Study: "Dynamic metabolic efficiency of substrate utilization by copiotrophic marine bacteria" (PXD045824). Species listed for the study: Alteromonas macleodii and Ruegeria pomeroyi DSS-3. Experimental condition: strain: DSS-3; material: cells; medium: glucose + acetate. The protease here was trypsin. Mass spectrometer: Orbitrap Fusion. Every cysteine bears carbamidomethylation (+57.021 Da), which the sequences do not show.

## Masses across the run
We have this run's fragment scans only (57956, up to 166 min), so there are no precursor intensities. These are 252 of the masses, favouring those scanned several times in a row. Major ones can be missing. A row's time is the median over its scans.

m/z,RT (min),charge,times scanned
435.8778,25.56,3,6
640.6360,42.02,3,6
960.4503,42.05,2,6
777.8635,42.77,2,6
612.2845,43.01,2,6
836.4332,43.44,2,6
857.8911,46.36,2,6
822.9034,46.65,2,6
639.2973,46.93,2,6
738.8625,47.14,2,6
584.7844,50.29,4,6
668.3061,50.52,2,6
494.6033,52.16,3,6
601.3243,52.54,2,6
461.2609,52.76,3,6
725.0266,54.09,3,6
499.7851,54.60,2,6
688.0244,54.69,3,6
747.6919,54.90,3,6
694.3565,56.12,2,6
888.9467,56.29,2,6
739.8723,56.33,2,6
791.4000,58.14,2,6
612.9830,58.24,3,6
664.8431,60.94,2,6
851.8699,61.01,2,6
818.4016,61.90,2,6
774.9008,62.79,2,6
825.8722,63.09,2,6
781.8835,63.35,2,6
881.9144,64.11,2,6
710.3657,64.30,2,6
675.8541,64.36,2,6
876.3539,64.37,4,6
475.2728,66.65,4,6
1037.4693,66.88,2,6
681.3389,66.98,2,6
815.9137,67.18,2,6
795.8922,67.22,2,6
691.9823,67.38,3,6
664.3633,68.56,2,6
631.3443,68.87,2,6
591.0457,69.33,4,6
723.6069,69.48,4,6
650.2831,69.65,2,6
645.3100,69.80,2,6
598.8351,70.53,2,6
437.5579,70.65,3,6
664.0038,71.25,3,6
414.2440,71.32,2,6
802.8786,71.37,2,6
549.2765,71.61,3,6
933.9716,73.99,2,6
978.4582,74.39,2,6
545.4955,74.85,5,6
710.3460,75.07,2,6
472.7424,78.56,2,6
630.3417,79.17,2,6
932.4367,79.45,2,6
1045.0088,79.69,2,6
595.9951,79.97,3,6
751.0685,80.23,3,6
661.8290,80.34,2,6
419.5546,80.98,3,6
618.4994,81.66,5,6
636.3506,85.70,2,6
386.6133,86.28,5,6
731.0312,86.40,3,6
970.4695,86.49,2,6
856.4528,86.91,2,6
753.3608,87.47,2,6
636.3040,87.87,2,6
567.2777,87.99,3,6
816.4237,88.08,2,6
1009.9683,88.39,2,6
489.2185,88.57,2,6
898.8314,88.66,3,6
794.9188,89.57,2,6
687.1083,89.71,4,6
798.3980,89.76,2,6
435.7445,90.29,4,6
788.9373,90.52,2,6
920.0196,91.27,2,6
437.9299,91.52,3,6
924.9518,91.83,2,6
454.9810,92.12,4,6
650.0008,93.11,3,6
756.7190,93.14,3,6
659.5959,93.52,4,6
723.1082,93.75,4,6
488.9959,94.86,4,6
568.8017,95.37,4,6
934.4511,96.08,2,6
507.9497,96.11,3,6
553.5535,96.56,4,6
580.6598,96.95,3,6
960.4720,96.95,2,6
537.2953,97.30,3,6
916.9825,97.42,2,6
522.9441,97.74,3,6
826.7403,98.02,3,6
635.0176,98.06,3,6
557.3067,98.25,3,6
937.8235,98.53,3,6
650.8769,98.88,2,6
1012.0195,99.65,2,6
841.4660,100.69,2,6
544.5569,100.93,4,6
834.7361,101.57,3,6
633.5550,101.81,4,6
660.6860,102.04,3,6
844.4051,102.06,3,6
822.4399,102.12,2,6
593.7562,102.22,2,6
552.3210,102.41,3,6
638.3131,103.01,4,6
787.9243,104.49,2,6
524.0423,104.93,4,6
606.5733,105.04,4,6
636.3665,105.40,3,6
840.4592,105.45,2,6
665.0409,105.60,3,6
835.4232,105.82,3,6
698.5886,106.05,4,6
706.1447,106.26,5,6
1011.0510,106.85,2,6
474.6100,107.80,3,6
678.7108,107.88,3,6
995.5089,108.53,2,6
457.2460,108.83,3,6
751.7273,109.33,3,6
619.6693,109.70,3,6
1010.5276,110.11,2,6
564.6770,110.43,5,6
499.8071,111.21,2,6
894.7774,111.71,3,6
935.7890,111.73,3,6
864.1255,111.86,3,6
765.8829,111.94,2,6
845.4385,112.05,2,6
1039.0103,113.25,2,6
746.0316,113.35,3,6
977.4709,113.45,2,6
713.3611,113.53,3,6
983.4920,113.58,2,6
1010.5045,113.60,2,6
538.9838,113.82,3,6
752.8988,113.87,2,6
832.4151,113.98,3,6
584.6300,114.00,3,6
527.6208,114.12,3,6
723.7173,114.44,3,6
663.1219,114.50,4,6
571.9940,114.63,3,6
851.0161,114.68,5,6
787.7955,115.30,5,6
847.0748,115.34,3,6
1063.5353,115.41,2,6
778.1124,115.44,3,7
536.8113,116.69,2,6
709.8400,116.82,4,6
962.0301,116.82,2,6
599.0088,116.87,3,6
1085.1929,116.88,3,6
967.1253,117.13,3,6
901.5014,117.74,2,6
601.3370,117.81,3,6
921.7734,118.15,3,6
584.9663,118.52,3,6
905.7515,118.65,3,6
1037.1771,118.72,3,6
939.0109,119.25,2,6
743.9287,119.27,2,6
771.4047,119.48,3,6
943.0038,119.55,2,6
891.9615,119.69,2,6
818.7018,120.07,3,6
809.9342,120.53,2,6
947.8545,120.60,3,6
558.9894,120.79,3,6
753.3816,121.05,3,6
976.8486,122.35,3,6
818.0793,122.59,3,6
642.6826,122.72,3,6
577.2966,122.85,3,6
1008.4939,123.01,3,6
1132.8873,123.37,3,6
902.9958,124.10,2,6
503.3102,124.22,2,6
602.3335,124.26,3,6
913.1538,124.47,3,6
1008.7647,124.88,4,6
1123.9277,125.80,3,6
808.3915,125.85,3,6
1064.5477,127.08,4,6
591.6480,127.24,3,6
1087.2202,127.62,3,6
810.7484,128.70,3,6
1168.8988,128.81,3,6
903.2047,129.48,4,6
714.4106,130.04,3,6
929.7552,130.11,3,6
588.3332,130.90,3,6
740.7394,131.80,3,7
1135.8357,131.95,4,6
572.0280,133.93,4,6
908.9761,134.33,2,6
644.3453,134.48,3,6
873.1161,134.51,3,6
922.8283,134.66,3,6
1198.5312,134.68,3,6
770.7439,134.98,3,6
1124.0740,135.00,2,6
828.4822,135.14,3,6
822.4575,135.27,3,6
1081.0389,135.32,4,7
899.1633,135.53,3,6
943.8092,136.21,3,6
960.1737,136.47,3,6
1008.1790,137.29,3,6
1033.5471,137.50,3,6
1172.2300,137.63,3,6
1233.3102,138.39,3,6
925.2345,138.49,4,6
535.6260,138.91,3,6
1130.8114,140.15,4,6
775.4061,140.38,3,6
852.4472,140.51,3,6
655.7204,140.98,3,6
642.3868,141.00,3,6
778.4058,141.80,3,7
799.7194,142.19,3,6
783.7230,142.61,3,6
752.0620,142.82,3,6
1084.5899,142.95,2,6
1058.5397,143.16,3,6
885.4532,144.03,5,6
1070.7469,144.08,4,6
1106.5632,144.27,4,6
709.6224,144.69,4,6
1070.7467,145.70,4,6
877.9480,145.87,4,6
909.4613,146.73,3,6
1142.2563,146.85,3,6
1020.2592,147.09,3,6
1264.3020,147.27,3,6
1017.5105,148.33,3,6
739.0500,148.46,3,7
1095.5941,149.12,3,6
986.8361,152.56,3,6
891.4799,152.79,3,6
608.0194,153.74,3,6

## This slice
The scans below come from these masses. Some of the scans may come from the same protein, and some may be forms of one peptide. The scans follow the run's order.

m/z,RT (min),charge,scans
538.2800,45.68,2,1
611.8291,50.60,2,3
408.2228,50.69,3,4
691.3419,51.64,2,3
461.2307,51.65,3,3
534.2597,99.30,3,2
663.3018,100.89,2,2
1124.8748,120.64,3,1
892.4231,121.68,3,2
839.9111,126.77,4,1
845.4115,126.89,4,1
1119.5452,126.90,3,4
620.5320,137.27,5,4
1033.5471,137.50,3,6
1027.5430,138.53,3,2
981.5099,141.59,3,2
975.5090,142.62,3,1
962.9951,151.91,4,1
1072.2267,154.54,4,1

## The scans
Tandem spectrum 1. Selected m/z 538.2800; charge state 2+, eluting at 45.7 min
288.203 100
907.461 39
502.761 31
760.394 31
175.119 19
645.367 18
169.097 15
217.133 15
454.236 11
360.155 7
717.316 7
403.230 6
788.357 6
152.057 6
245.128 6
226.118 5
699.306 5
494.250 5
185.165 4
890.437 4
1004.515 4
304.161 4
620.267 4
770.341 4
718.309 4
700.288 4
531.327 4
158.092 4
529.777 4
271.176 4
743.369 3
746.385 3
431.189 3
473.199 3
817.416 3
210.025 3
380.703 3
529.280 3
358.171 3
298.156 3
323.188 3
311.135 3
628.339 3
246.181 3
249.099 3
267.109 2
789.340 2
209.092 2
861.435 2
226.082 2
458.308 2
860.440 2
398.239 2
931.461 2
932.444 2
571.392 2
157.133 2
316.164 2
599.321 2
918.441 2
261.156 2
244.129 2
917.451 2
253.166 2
ID: APFDNKDLR - confident, 99%
Peaks accounted for: y1-NH3 158.092, b2 169.097, y1 175.119, internal-PF-CO 217.133, internal-KD 244.129, internal-PF 245.128, y2-NH3 271.176, y2 288.203, b3-H2O 298.156, b3 316.164, y5^2 323.188, internal-DNK 358.171, internal-PFD 360.155, y6^2 380.703, y3 403.230, b4 431.189, y7^2 454.236, internal-DNKD 473.199, y8-NH3^2 494.250, y8^2 502.761, precursor-H2O^2 529.280, precursor-H2O^2 iso1 529.777, y4 531.327, y5-NH3 628.339, y5 645.367, internal-PFDNKD 717.316, y6-NH3 743.369, y6 760.394, b7-H2O 770.341, b7 788.357, y7-NH3 890.437, y7 907.461, y8 1004.515

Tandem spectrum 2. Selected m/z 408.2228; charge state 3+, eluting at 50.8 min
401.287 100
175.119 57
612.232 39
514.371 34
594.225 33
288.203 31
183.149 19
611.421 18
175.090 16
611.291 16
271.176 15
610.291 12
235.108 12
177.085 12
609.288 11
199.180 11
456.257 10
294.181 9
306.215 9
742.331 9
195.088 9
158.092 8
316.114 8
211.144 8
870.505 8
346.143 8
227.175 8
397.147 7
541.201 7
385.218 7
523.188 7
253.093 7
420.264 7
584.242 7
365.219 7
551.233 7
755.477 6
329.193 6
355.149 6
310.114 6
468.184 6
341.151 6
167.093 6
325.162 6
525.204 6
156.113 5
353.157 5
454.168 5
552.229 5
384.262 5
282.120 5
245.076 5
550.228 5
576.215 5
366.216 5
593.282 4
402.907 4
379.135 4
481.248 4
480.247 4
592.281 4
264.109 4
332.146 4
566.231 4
ID: ASGHDGSPIILR - confident, 99%
Peaks accounted for: y1-NH3 158.092, internal-GH-CO 167.093, y1 175.119, internal-PI-CO 183.149, internal-GH 195.088, internal-II-CO 199.180, internal-PI 211.144, internal-II 227.175, internal-HD 253.093, internal-SGH-H2O 264.109, y2-NH3 271.176, internal-SGH 282.120, y2 288.203, y5^2 306.215, internal-GHD 310.114, a4 325.162, b8-H2O^2 346.143, b4 353.157, b8^2 355.149, y3-NH3 384.262, internal-SGHD 397.147, y3 401.287, b5 468.184, y4 514.371, b6 525.204, a7 584.242, b7-H2O 594.225, y5 611.421, b7 612.232, y7 755.477, y8 870.505

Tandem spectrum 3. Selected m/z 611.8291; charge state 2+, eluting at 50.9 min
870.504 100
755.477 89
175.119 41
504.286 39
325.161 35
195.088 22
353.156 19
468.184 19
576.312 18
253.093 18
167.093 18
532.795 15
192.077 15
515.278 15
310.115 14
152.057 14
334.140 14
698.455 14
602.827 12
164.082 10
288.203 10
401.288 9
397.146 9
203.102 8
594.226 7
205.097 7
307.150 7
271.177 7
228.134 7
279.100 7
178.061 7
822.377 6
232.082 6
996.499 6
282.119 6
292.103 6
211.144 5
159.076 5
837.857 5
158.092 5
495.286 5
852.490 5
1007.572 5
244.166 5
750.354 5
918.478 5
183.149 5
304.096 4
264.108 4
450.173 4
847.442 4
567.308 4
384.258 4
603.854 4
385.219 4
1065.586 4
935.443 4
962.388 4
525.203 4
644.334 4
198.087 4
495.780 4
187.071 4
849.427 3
Same neutral mass as scan 2, in a different charge state and at about the same time. Shared peaks include that scan's b4, b5, b6, y1, y2, y3, y7 and y8.
ID: ASGHDGSPIILR - confident, 99%
Peaks accounted for: y1-NH3 158.092, b2 159.076, internal-GH-CO 167.093, y1 175.119, internal-PI-CO 183.149, internal-GH 195.088, b3-H2O 198.087, internal-PI 211.144, internal-HD 253.093, internal-SGH-H2O 264.108, y2-NH3 271.177, internal-SGH 282.119, y2 288.203, internal-GHD 310.115, a4 325.161, b4 353.156, y3-NH3 384.258, internal-SGHD 397.146, y3 401.288, b5-H2O 450.173, b5 468.184, y9^2 504.286, b6 525.203, y10^2 532.795, y11-H2O^2 567.308, y11^2 576.312, b7-H2O 594.226, precursor-H2O^2 602.827, y6 698.455, y7 755.477, b9 822.377, y8-H2O 852.490, y8 870.504, y9 1007.572

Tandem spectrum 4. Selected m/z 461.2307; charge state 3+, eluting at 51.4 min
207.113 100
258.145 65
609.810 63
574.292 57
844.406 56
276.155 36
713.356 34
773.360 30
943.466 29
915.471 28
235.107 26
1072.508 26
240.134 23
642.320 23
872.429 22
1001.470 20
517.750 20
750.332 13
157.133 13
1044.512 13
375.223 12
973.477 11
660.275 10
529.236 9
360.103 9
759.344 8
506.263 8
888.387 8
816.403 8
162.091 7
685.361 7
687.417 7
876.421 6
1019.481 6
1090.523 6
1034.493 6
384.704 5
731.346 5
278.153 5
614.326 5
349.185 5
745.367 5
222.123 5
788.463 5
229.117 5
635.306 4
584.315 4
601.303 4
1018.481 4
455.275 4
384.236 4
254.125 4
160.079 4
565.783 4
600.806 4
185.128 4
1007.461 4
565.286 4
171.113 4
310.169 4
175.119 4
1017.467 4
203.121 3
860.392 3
ID: YAINREEMVEK - confident, 99%
Peaks accounted for: internal-AI-CO 157.133, internal-AI 185.128, a2 207.113, internal-VE 229.117, b2 235.107, y2-H2O 258.145, y2 276.155, y3 375.223, internal-INR 384.236, internal-AINR 455.275, y4 506.263, y8^2 517.750, internal-NREE 529.236, y9-H2O^2 565.286, y9-NH3^2 565.783, y9^2 574.292, y10-H2O^2 600.806, b5-NH3 601.303, y10^2 609.810, y5 635.306, b7 876.421, b8 1007.461, y8-NH3 1017.467, y8 1034.493

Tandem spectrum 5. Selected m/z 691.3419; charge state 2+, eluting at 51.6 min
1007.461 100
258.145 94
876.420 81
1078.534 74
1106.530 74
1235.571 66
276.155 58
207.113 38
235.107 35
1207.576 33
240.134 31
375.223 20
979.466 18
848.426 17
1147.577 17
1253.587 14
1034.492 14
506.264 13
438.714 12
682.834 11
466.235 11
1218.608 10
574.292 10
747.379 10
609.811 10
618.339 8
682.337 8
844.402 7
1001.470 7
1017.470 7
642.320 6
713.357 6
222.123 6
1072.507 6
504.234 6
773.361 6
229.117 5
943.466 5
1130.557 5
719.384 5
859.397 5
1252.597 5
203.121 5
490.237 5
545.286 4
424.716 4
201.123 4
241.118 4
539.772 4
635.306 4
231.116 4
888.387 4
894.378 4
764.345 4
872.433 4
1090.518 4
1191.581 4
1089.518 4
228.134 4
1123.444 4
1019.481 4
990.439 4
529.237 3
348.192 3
The same neutral mass as scan 4, in a different charge state and at about the same time. The peaks in common include scan 4's b8, y2, y3, y4, y5, y8, y9^2 and y10^2.
ID: YAINREEMVEK - confident, 99%
Peaks accounted for: internal-VE-CO 201.123, internal-MV-CO 203.121, a2 207.113, internal-IN 228.134, internal-VE 229.117, internal-MV 231.116, b2 235.107, y2-H2O 258.145, y2 276.155, b3 348.192, y3 375.223, b7^2 438.714, b8^2 504.234, y4 506.264, internal-NREE 529.237, y9^2 574.292, y10^2 609.811, b5 618.339, y5 635.306, precursor-H2O^2 682.337, precursor-NH3^2 682.834, a6 719.384, b6 747.379, y6 764.345, a7 848.426, b7-NH3 859.397, b7 876.420, a8 979.466, b8-NH3 990.439, b8 1007.461, y8-NH3 1017.470, y8 1034.492, a9 1078.534, b9 1106.530, y9-NH3 1130.557, y9 1147.577, a10 1207.576, y10 1218.608, b10 1235.571

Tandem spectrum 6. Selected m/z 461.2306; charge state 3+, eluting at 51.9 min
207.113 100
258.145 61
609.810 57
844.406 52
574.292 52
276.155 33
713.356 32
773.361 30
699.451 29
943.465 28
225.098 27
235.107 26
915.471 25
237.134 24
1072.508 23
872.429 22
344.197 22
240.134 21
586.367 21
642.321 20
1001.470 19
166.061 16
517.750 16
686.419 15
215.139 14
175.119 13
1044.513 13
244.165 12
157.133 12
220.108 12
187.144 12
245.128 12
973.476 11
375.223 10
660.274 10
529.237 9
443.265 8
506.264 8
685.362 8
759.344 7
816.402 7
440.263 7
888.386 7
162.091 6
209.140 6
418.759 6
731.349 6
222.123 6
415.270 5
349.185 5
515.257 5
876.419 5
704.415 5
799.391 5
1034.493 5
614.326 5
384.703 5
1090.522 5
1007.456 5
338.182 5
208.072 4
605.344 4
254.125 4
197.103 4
Same precursor as scan 4. Shared peaks include that scan's b8, y2, y3, y4, y8, y8^2, y9^2 and y10^2.
ID: YAINREEMVEK - confident, 99%
Peaks accounted for: a2 207.113, b2 235.107, y2-H2O 258.145, y2 276.155, y3 375.223, y4 506.264, y8^2 517.750, internal-NREE 529.237, y9^2 574.292, y10^2 609.810, b7 876.419, b8 1007.456, y8 1034.493

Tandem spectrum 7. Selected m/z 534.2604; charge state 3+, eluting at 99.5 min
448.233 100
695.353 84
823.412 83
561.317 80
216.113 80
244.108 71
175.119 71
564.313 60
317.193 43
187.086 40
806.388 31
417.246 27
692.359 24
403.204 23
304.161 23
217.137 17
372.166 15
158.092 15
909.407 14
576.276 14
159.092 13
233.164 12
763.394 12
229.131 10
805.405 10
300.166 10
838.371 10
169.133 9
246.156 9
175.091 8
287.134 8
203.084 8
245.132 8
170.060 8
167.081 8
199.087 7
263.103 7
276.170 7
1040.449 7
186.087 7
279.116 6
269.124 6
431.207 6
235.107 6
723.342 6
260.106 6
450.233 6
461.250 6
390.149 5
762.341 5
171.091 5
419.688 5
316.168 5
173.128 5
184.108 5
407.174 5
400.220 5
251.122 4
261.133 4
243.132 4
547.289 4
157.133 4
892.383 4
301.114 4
ID: FKNADFDAMLMAAR - confident, 99%
Peaks accounted for: y1-NH3 158.092, y1 175.119, y2-NH3 229.131, y2 246.156, b2 276.170, y3-NH3 300.166, internal-NAD 301.114, internal-AML 316.168, y3 317.193, b7^2 419.688, y4-NH3 431.207, y4 448.233, b4 461.250, y5 561.317, b5 576.276, y6 692.359, a6 695.353, b6 723.342, y7 763.394, b7 838.371, b8-NH3 892.383, b8 909.407, b9 1040.449

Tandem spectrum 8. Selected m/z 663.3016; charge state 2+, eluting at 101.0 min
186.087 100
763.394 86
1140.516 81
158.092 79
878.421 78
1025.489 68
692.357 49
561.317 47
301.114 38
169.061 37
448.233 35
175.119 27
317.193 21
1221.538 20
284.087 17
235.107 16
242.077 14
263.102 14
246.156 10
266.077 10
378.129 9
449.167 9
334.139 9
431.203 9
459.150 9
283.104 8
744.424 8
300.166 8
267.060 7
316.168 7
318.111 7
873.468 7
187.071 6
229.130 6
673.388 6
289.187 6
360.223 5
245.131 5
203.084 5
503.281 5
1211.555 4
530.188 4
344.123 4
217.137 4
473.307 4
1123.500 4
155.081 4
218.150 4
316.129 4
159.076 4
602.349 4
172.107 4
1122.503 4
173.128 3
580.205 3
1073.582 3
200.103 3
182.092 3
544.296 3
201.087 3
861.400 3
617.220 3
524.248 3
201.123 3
Relative to scan 7, this peptide measures about 275.17 Da lighter. Shared peaks include that scan's y1, y2, y3, y4, y5, y6 and y7. Shifted by that mass: that scan's b5 to 301.114 (b3 here).
ID: NADFDAMLMAAR - confident, 99%
Peaks accounted for: a2 158.092, internal-AD-CO 159.076, b2-NH3 169.061, y1 175.119, b2 186.087, internal-AD 187.071, internal-AM 203.084, internal-ML-CO 217.137, y2-NH3 229.130, internal-DF-CO 235.107, internal-ML 245.131, y2 246.156, internal-DF 263.102, b3-H2O 283.104, b3-NH3 284.087, y3-NH3 300.166, b3 301.114, internal-AML 316.168, y3 317.193, internal-DAM 318.111, internal-ADF 334.139, internal-DFD 378.129, y4-NH3 431.203, y4 448.233, internal-ADFD 449.167, y5-NH3 544.296, y5 561.317, b6-NH3 617.220, y6 692.357, y7 763.394, y8-NH3 861.400, y8 878.421, y9 1025.489, y10-H2O 1122.503, y10-NH3 1123.500, y10 1140.516, y11 1211.555
Looks chimeric with: QAVQDKLMSLEAAELAAAK/3 at m/z 663.02, with b2 200.103, y2 218.150, y3 289.187, y4 360.223, y5 473.307, y6 602.349, y7 673.388, y8 744.424, y9 873.468, y11 1073.582

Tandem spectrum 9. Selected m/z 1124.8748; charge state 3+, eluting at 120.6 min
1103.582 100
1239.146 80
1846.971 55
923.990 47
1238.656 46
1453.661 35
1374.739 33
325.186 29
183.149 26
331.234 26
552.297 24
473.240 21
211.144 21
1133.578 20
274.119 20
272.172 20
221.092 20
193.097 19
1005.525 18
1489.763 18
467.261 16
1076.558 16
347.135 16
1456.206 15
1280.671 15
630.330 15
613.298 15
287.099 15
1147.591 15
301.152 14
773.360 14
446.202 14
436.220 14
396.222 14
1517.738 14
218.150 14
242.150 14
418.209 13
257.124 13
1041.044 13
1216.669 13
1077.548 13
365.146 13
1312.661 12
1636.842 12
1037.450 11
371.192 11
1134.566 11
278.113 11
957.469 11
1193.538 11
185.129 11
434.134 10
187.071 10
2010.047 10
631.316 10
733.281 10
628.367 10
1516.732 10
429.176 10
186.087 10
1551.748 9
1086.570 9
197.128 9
ID: GYGSVGNDM[+15.9949]PINAAYPLFDSAIPQREFDLAK - confident, 99%
Peaks accounted for: internal-PI-CO 183.149, internal-AI 185.129, internal-NA 186.087, a2 193.097, internal-PI 211.144, y2 218.150, b2 221.092, internal-NAA 257.124, b3 278.113, internal-GND 287.099, internal-GSVG 301.152, internal-PIN 325.186, y3 331.234, b4-H2O 347.135, b4 365.146, internal-PINA 396.222, internal-GNDM[+15.9949] 434.134, b5-H2O 446.202, internal-PINAA 467.261, internal-PLFD 473.240, y9^2 552.297, b8-NH3 733.281, internal-PQREFD 773.360, y16^2 923.990, y17^2 1005.525, y18^2 1041.044, y19^2 1076.558, y9-NH3 1086.570, y9 1103.582, y20^2 1133.578, y10 1216.669, y22^2 1238.656, y12 1374.739, y13 1489.763, y14 1636.842, y16 1846.971, y17 2010.047

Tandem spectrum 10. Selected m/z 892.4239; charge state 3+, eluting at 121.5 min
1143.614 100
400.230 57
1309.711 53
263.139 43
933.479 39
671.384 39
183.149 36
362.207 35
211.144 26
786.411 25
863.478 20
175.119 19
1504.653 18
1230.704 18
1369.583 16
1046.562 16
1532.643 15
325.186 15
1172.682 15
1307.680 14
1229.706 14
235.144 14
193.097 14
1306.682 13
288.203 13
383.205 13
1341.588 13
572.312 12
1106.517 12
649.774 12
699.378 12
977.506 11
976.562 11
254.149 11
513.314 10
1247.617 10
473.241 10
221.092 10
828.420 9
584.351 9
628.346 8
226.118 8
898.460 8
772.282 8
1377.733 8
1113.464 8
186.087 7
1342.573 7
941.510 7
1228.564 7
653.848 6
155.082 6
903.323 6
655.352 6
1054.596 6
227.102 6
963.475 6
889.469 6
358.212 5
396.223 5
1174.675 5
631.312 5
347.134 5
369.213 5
ID: GYGSVGNDMPINAAYPLFDSAIPQR and a sodium ion in place of a proton (+21.982 Da), position not fixed by the fragments - probable, 90%
Peaks accounted for: y1 175.119, internal-PI-CO 183.149, internal-NA 186.087, a2 193.097, internal-PI 211.144, b2 221.092, internal-PQ 226.118, internal-PIN 325.186, b4-H2O 347.134, internal-PLF 358.212, internal-SAIP 369.213, y3-NH3 383.205, internal-PINA 396.223, y3 400.230, internal-PLFD 473.241, y4 513.314, y10^2 572.312, y5 584.351, internal-PLFDSA 631.312, y11^2 653.848, y6 671.384, b8 772.282, y7 786.411, b9 903.323, y8 933.479, y9 1046.562, y20^2 1106.517, b11 1113.464, y10 1143.614, y11 1306.682, y11 iso1 1307.680, a14 1341.588, b14 1369.583, a15 1504.653, b15 1532.643

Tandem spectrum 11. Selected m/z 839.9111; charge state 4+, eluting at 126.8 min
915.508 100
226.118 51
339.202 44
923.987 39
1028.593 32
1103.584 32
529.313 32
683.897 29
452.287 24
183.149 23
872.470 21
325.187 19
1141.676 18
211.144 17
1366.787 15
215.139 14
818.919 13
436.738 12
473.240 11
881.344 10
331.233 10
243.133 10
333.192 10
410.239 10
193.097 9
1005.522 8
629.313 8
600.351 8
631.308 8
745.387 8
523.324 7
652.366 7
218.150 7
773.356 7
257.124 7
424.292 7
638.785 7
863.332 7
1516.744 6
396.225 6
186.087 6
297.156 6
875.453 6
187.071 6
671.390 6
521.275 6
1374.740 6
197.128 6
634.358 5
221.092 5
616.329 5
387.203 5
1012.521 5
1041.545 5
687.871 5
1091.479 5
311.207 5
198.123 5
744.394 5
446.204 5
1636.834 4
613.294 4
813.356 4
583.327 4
Compared with scan 9, this peptide measures about 15.99 Da lighter. Recurring here: scan 9's b2, y2, y3, y9, y12, y14, y16^2 and y17^2.
ID: GYGSVGNDMPINAAYPLFDSAIPQREFDLAK - probable, 90%
Peaks accounted for: a2 193.097, y2 218.150, b2 221.092, internal-NAA 257.124, internal-PIN 325.187, y3 331.233, internal-IPQ 339.202, internal-PINA 396.225, internal-AIPQ 410.239, b5-H2O 446.204, internal-PLFD 473.240, internal-YPLF 521.275, y16^3 616.329, internal-PLFDSA 631.308, y12^2 687.871, y13^2 745.387, internal-PQREFD 773.356, y14^2 818.919, b9-H2O 863.332, y15^2 875.453, b9 881.344, y16^2 923.987, y17^2 1005.522, b11 1091.479, y9 1103.584, y12 1374.740, y14 1636.834
Looks chimeric with: EIAPQILPFAAPVWK/2 at m/z 840.48, with b2 243.133, y2 333.192, y4 529.313, y5 600.351, b6 652.366, y6 671.390, y8 915.508, y9 1028.593, y10 1141.676, y12 1366.787

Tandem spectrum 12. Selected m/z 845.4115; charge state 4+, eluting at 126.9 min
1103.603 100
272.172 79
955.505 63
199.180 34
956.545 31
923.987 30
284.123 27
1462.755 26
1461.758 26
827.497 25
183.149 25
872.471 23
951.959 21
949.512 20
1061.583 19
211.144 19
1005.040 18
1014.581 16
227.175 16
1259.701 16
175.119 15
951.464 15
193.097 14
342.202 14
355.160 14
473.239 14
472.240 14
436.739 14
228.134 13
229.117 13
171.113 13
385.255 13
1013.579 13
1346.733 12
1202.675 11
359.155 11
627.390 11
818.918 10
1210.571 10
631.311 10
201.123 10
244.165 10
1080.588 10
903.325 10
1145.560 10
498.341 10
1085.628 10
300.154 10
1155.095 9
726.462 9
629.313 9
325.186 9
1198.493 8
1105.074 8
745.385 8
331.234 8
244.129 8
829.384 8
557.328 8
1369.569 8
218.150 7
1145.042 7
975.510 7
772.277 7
ID: GYGSVGNDMPINAAYPLFDSAIPQREFDLAK plus a sodium ion in place of a proton (+21.982 Da), site not determined - possible, 40%; alternatively something unlisted - possible, 60%
Peaks accounted for: a2 193.097, y2-NH3 201.123, y2 218.150, y3 331.234, y13^2 745.385, y14^2 818.918, b9 903.325, y16^2 923.987, b14 1369.569

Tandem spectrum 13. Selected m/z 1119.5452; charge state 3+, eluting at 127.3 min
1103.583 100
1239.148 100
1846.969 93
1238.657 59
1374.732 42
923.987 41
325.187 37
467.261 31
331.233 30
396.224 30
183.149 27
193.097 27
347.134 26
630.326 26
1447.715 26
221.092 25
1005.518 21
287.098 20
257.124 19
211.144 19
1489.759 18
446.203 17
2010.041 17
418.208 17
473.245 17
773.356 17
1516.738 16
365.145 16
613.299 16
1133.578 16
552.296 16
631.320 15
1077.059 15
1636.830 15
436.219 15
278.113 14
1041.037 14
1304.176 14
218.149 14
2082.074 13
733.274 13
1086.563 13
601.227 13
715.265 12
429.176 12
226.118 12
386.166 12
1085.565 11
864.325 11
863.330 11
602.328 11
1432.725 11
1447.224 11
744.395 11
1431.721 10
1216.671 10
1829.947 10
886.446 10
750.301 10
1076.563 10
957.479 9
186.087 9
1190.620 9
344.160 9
Same neutral mass as scan 11, in a different charge state. The peaks in common include that scan's b2, y2, y3, y9, y12, y14, y16^2 and y17^2.
ID: GYGSVGNDMPINAAYPLFDSAIPQREFDLAK - confident, 99%
Peaks accounted for: internal-PI-CO 183.149, internal-NA 186.087, a2 193.097, internal-PI 211.144, y2 218.149, b2 221.092, internal-PQ 226.118, internal-NAA 257.124, b3 278.113, internal-GND 287.098, internal-PIN 325.187, y3 331.233, b4-H2O 347.134, b4 365.145, internal-VGND 386.166, internal-PINA 396.224, b5-H2O 446.203, internal-PINAA 467.261, y9^2 552.296, internal-PINAAY 630.326, b8-NH3 733.274, b8 750.301, internal-PQREFD 773.356, b9-H2O 863.330, b9-NH3 864.325, y16^2 923.987, y17^2 1005.518, y18^2 1041.037, y19^2 1076.563, y19^2 iso1 1077.059, y9-H2O 1085.565, y9-NH3 1086.563, y9 1103.583, y20^2 1133.578, y10 1216.671, y22^2 1238.657, y22^2 iso1 1239.148, y23^2 1304.176, y12 1374.732, y26^2 1447.224, y26^2 iso1 1447.715, y13 1489.759, y14 1636.830, y16-NH3 1829.947, y16 1846.969, y17 2010.041

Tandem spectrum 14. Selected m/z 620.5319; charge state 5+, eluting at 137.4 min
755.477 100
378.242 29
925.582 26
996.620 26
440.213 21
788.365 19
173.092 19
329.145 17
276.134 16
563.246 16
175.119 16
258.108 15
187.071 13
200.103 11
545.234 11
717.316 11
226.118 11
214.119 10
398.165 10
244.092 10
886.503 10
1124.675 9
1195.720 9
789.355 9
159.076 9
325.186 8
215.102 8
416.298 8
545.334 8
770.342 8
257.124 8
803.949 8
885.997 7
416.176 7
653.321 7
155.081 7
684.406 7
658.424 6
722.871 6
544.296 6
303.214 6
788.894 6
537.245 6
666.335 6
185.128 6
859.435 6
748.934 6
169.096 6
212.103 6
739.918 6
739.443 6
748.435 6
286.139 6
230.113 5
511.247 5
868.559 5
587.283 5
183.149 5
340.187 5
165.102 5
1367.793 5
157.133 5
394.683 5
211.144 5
ID: TADGAFPGAVDAAALFQQTAAQAGIPLEIKR - confident, 99%
Peaks accounted for: b2-H2O 155.081, internal-AL-CO 157.133, internal-AD-CO 159.076, b2 173.092, y1 175.119, internal-IP-CO 183.149, internal-AL 185.128, internal-AD 187.071, internal-AQ 200.103, internal-IP 211.144, internal-QT-H2O 212.103, internal-AAA 214.119, internal-VD 215.102, internal-PGA 226.118, internal-QT 230.113, internal-ADG 244.092, internal-QQ 257.124, internal-DAA 258.108, internal-FQ 276.134, internal-AVD 286.139, y2 303.214, internal-PGAV 325.186, internal-DAAA 329.145, internal-PLE 340.187, y6^2 378.242, b5-H2O 398.165, b5 416.176, y3 416.298, internal-PGAVD 440.213, internal-PGAVDA 511.247, b6-H2O 545.234, b6 563.246, y5 658.424, y13^2 684.406, b8 717.316, y14-NH3^2 739.918, y14^2 748.435, y14^2 iso1 748.934, y6 755.477, b9-H2O 770.342, b9 788.365, y15-NH3^2 803.949, y7 868.559, y16^2 885.997, y16^2 iso1 886.503, y8 925.582, y9 996.620, y10 1124.675, y11 1195.720, y13 1367.793

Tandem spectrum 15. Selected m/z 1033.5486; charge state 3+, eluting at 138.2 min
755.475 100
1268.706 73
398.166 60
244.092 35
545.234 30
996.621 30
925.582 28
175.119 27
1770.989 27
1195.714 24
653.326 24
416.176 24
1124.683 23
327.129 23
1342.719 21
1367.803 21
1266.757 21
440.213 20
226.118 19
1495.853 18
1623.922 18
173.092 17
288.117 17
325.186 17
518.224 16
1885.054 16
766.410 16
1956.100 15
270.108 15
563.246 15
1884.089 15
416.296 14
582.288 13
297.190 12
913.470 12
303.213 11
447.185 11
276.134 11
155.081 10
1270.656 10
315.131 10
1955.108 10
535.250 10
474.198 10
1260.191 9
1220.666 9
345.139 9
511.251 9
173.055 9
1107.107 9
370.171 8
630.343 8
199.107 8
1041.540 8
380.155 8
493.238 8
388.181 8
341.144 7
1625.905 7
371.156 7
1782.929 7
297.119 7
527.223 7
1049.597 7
Same neutral mass as scan 14, in a different charge state. Shared peaks include that scan's y2, y3, y6, y8, y9, y10, y11 and y13.
ID: TADGAFPGAVDAAALFQQTAAQAGIPLEIKR - confident, 99%
Peaks accounted for: b2-H2O 155.081, internal-DG 173.055, b2 173.092, y1 175.119, internal-PGA 226.118, internal-ADG 244.092, b3-H2O 270.108, internal-FQ 276.134, b3 288.117, y2 303.213, internal-ADGA 315.131, internal-PGAV 325.186, b4-H2O 327.129, b4 345.139, a5 388.181, b5-H2O 398.166, b5 416.176, y3 416.296, internal-PGAVD 440.213, internal-PGAVDA 511.251, a6 535.250, b6-H2O 545.234, b6 563.246, y6 755.475, y8 925.582, y9 996.621, y10 1124.683, y11 1195.714, y25-NH3^2 1260.191, y12 1266.757, y25^2 1268.706, y13 1367.803, y14 1495.853, y15 1623.922, y16 1770.989, y17 1884.089, y18 1955.108, y18 iso1 1956.100

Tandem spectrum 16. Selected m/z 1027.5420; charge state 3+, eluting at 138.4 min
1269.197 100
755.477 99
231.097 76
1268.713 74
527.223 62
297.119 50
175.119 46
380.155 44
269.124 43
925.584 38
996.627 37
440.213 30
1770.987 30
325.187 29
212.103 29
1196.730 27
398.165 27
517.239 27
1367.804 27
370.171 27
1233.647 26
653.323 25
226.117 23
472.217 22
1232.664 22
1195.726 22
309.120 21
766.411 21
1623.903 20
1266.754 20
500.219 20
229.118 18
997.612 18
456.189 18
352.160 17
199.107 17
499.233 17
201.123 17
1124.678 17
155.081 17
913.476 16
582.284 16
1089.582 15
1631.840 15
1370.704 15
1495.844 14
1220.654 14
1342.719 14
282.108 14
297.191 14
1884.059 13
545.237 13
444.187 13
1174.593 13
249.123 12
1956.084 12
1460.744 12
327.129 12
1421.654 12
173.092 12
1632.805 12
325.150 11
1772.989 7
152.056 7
Compared with scan 14, the neutral mass is about 18.02 Da lighter. The peaks in common include scan 14's b2, y1, y6, y8, y9, y10, y11 and y13. Shifted by that mass: scan 14's b5 to 398.165, b6 to 545.237.
ID: TAD[-18.0106]GAFPGAVDAAALFQQTAAQAGIPLEIKR - likely, 80%; alternatively T[-18.0106]ADGAFPGAVDAAALFQQTAAQAGIPLEIKR - unlikely, 5%
The site of the modification is ambiguous.
Peaks accounted for (first sequence): b2-H2O 155.081, b2 173.092, y1 175.119, internal-PGA 226.117, internal-AD[-18.0106]GA 297.119, b4-H2O 309.120, internal-PGAV 325.187, b4 327.129, a5 370.171, b5-H2O 380.155, b5 398.165, internal-PGAVD 440.213, a6 517.239, b6-H2O 527.223, b6 545.237, y6 755.477, y8 925.584, y9 996.627, y10 1124.678, y11 1195.726, y11 iso1 1196.730, y12 1266.754, y25^2 1268.713, y13 1367.804, y14 1495.844, y15 1623.903, y16 1770.987, y17 1884.059

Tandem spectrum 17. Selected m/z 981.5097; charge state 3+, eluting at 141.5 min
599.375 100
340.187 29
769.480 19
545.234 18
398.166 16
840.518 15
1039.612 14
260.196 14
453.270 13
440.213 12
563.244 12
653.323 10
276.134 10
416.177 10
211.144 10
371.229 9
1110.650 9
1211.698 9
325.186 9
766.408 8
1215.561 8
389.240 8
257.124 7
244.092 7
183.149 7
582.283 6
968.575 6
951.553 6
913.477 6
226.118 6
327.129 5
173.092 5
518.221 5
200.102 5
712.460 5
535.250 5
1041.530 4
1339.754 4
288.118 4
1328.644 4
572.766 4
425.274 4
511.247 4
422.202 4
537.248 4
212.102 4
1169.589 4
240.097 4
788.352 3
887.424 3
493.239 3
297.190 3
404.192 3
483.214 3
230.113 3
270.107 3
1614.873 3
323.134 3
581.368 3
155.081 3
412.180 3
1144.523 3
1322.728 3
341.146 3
Against scan 14, the neutral mass is about 156.12 Da lighter. Recurring here: scan 14's b2, b5, b6 and b9. Moved by the same mass: that scan's y6 to 599.375 (y5 here), y7 to 712.460 (y6 here), y8 to 769.480 (y7 here), y9 to 840.518 (y8 here), y10 to 968.575 (y9 here).
ID: TADGAFPGAVDAAALFQQTAAQAGIPLEIK - confident, 99%
Peaks accounted for: b2-H2O 155.081, b2 173.092, internal-IP-CO 183.149, internal-AQ 200.102, internal-IP 211.144, internal-QT-H2O 212.102, internal-PGA 226.118, internal-QT 230.113, internal-ADG 244.092, internal-QQ 257.124, y2 260.196, b3-H2O 270.107, internal-FQ 276.134, b3 288.118, internal-PGAV 325.186, b4-H2O 327.129, internal-PLE 340.187, y3-H2O 371.229, y3 389.240, b5-H2O 398.166, internal-FQQ 404.192, b5 416.177, internal-PGAVD 440.213, internal-IPLE 453.270, internal-PGAVDA 511.247, a6 535.250, b6-H2O 545.234, b6 563.244, y5-H2O 581.368, y5 599.375, y6 712.460, y7 769.480, b9 788.352, y8 840.518, b10 887.424, y9-NH3 951.553, y9 968.575, y10 1039.612, y11 1110.650, b13 1144.523, y12 1211.698, b14 1215.561, y13-NH3 1322.728, b15 1328.644, y13 1339.754, y15 1614.873

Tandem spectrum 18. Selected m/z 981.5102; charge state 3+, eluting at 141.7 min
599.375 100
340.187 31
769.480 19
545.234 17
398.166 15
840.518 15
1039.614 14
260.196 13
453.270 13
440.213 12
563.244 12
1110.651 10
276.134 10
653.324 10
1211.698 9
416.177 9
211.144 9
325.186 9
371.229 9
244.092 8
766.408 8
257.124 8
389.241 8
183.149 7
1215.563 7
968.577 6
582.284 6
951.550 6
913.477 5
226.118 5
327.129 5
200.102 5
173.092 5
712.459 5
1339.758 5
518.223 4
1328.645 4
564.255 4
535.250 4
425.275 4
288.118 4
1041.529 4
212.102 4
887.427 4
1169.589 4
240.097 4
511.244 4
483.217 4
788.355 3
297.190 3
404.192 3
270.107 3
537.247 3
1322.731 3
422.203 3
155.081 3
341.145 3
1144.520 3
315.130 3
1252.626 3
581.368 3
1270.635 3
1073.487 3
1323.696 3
Same precursor as scan 17 and at about the same time. The peaks in common include that scan's y6, y7, y8, y9, y10, y11, y12 and y13.
ID: TADGAFPGAVDAAALFQQTAAQAGIPLEIK - confident, 99%
Peaks accounted for: b2-H2O 155.081, b2 173.092, internal-IP-CO 183.149, internal-AQ 200.102, internal-IP 211.144, internal-PGA 226.118, internal-ADG 244.092, internal-QQ 257.124, y2 260.196, b3-H2O 270.107, internal-FQ 276.134, b3 288.118, internal-ADGA 315.130, internal-PGAV 325.186, b4-H2O 327.129, internal-PLE 340.187, y3-H2O 371.229, y3 389.241, b5-H2O 398.166, internal-FQQ 404.192, b5 416.177, internal-PGAVD 440.213, internal-IPLE 453.270, a6 535.250, b6-H2O 545.234, b6 563.244, y5-H2O 581.368, y5 599.375, y6 712.459, y7 769.480, b9 788.355, y8 840.518, b10 887.427, y9-NH3 951.550, y9 968.577, y10 1039.614, b12 1073.487, y11 1110.651, b13 1144.520, y12 1211.698, b14 1215.563, y13-NH3 1322.731, b15 1328.645, y13 1339.758

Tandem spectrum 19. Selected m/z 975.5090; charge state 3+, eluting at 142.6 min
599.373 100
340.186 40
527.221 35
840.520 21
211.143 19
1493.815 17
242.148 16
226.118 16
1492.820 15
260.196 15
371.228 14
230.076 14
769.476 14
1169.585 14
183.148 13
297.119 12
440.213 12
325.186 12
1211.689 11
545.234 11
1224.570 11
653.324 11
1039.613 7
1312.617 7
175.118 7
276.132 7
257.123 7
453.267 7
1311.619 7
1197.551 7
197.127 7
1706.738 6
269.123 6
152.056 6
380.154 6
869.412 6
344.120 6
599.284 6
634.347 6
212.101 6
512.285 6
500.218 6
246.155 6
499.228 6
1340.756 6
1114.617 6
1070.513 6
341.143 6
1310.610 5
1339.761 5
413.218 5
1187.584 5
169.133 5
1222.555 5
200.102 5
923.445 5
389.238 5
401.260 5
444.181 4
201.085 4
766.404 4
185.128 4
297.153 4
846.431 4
ID: TAD[-18.0106]GAFPGAVDAAALFQQTAAQAGIPLEIK - unlikely, 30%; alternatively T[-18.0106]ADGAFPGAVDAAALFQQTAAQAGIPLEIK - unlikely, 10%; alternatively something unlisted - possible, 60%
The site of the modification is ambiguous.
Peaks accounted for (first sequence): internal-PGA 226.118, internal-AGI 242.148, internal-QAG 257.123, y2 260.196, internal-GAF 276.132, internal-AD[-18.0106]GA 297.119, internal-PGAV 325.186, internal-PLE 340.186, y3-H2O 371.228, b5-H2O 380.154, y3 389.238, internal-PGAVD 440.213, internal-IPLE 453.267, b6-H2O 527.221, b6 545.234, y5 599.373, y7 769.476, y8 840.520, b10 869.412, y10 1039.613, b14 1197.551, y12 1211.689, y13 1339.761, y13 iso1 1340.756

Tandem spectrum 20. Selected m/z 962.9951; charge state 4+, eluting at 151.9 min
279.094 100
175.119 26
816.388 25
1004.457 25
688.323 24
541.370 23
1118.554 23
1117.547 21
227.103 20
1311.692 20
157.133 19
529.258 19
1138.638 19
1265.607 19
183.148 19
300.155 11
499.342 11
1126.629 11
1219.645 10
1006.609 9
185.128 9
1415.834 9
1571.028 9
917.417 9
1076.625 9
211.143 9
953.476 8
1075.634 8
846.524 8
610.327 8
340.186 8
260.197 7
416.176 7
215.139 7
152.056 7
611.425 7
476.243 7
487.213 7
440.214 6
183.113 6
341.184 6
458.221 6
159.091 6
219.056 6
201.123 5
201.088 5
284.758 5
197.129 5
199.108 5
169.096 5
ID: none found
Seems to contain ions of: ALDSAALAEQIAAVLTHPDAALQMANAALSTGAPDATER/4 at m/z 962.24, with y1 175.119, b2 185.128, b3 300.155, b5 458.221, y4 476.243, b6 529.258, y6 688.323, y8 816.388, y11 1117.547

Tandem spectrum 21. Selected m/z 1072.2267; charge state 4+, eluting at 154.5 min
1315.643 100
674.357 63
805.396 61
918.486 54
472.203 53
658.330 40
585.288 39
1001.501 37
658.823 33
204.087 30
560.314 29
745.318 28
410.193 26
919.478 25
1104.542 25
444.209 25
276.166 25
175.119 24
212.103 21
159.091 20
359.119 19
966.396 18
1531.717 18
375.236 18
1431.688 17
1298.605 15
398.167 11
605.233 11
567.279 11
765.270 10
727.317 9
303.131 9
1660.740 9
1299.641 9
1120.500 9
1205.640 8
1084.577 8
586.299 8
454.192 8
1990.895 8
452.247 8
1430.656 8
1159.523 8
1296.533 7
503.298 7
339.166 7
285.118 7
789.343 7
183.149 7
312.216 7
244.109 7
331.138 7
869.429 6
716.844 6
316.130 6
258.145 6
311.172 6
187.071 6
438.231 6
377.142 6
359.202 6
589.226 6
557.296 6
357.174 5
ID: DEGGLICPMFNDFVDAVSNTLSGWETDPNGELMNGQVTR - probable, 90%
Peaks accounted for: imm(W) 159.091, y1 175.119, internal-EG 187.071, internal-PN 212.103, internal-GW 244.109, internal-AVS 258.145, y2 276.166, internal-SNT-H2O 285.118, internal-SNT 303.131, internal-WE 316.130, internal-SGW 331.138, internal-EGGL 357.174, b4 359.119, y3 375.236, internal-FND 377.142, internal-PNGE 398.167, a5 444.209, b5-H2O 454.192, b5 472.203, y4 503.298, a6 557.296, y5 560.314, b6-H2O 567.279, b6 585.288, y12^2 658.330, y6 674.357, b7-H2O 727.317, b7 745.318, y7 805.396, y8 918.486, y10 1104.542, y12-NH3 1298.605, y12 1315.643, y13 1430.656, y14 1531.717, y15 1660.740, y18 1990.895

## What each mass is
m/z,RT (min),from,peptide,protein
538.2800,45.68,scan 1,APFDNKDLR,"Peptide/nickel/opine uptake family ABC transporter, periplasmic substrate-binding protein (Q5LP55)"
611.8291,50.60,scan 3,ASGHDGSPIILR,"Peptide/nickel/opine uptake family ABC transporter, periplasmic substrate-binding protein (Q5LP55)"
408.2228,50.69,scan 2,ASGHDGSPIILR,"Peptide/nickel/opine uptake family ABC transporter, periplasmic substrate-binding protein (Q5LP55)"
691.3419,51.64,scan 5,YAINREEMVEK,"Peptide/nickel/opine uptake family ABC transporter, periplasmic substrate-binding protein (Q5LP55)"
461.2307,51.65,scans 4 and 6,YAINREEMVEK,"Peptide/nickel/opine uptake family ABC transporter, periplasmic substrate-binding protein (Q5LP55)"
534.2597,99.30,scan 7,FKNADFDAMLMAAR,"Peptide/nickel/opine uptake family ABC transporter, periplasmic substrate-binding protein (Q5LP55)"
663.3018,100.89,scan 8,NADFDAMLMAAR,"Peptide/nickel/opine uptake family ABC transporter, periplasmic substrate-binding protein (Q5LP55)"
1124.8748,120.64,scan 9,GYGSVGNDM[+15.9949]PINAAYPLFDSAIPQREFDLAK,"Peptide/nickel/opine uptake family ABC transporter, periplasmic substrate-binding protein (Q5LP55)"
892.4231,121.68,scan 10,GYGSVGNDMPINAAYPLFDSAIPQR + a sodium ion in place of a proton (+21.982 Da) (site open),"Peptide/nickel/opine uptake family ABC transporter, periplasmic substrate-binding protein (Q5LP55)"
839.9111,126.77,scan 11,GYGSVGNDMPINAAYPLFDSAIPQREFDLAK,"Peptide/nickel/opine uptake family ABC transporter, periplasmic substrate-binding protein (Q5LP55)"
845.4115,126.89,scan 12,GYGSVGNDMPINAAYPLFDSAIPQREFDLAK with a sodium ion in place of a proton (+21.982 Da); the site is not settled (only a guess),"Peptide/nickel/opine uptake family ABC transporter, periplasmic substrate-binding protein (Q5LP55), if the peptide is right"
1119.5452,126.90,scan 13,GYGSVGNDMPINAAYPLFDSAIPQREFDLAK,"Peptide/nickel/opine uptake family ABC transporter, periplasmic substrate-binding protein (Q5LP55)"
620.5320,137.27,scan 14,TADGAFPGAVDAAALFQQTAAQAGIPLEIKR,"Peptide/nickel/opine uptake family ABC transporter, periplasmic substrate-binding protein (Q5LP55)"
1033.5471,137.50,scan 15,TADGAFPGAVDAAALFQQTAAQAGIPLEIKR,"Peptide/nickel/opine uptake family ABC transporter, periplasmic substrate-binding protein (Q5LP55)"
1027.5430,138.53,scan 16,TAD[-18.0106]GAFPGAVDAAALFQQTAAQAGIPLEIKR (site uncertain),"Peptide/nickel/opine uptake family ABC transporter, periplasmic substrate-binding protein (Q5LP55)"
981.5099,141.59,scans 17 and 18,TADGAFPGAVDAAALFQQTAAQAGIPLEIK,"Peptide/nickel/opine uptake family ABC transporter, periplasmic substrate-binding protein (Q5LP55)"
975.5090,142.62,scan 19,TAD[-18.0106]GAFPGAVDAAALFQQTAAQAGIPLEIK (only a guess),"Peptide/nickel/opine uptake family ABC transporter, periplasmic substrate-binding protein (Q5LP55), if the peptide is right"
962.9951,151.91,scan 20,unlabelled,-
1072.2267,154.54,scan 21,DEGGLICPMFNDFVDAVSNTLSGWETDPNGELMNGQVTR,"Peptide/nickel/opine uptake family ABC transporter, periplasmic substrate-binding protein (Q5LP55)"

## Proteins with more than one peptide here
- Scans 1, 2, 3, 4, 5, 6, 7, 8, 9, 10, 11, 13, 14, 15, 16, 17, 18 and 21: 10 peptides of Peptide/nickel/opine uptake family ABC transporter, periplasmic substrate-binding protein (SPO2995, Q5LP55). These scans cover residues 329-337, 342-352, 356-386, 393-435, 481-494 and 515-553 of its 558 residues. Scans 12 and 19 may belong here too.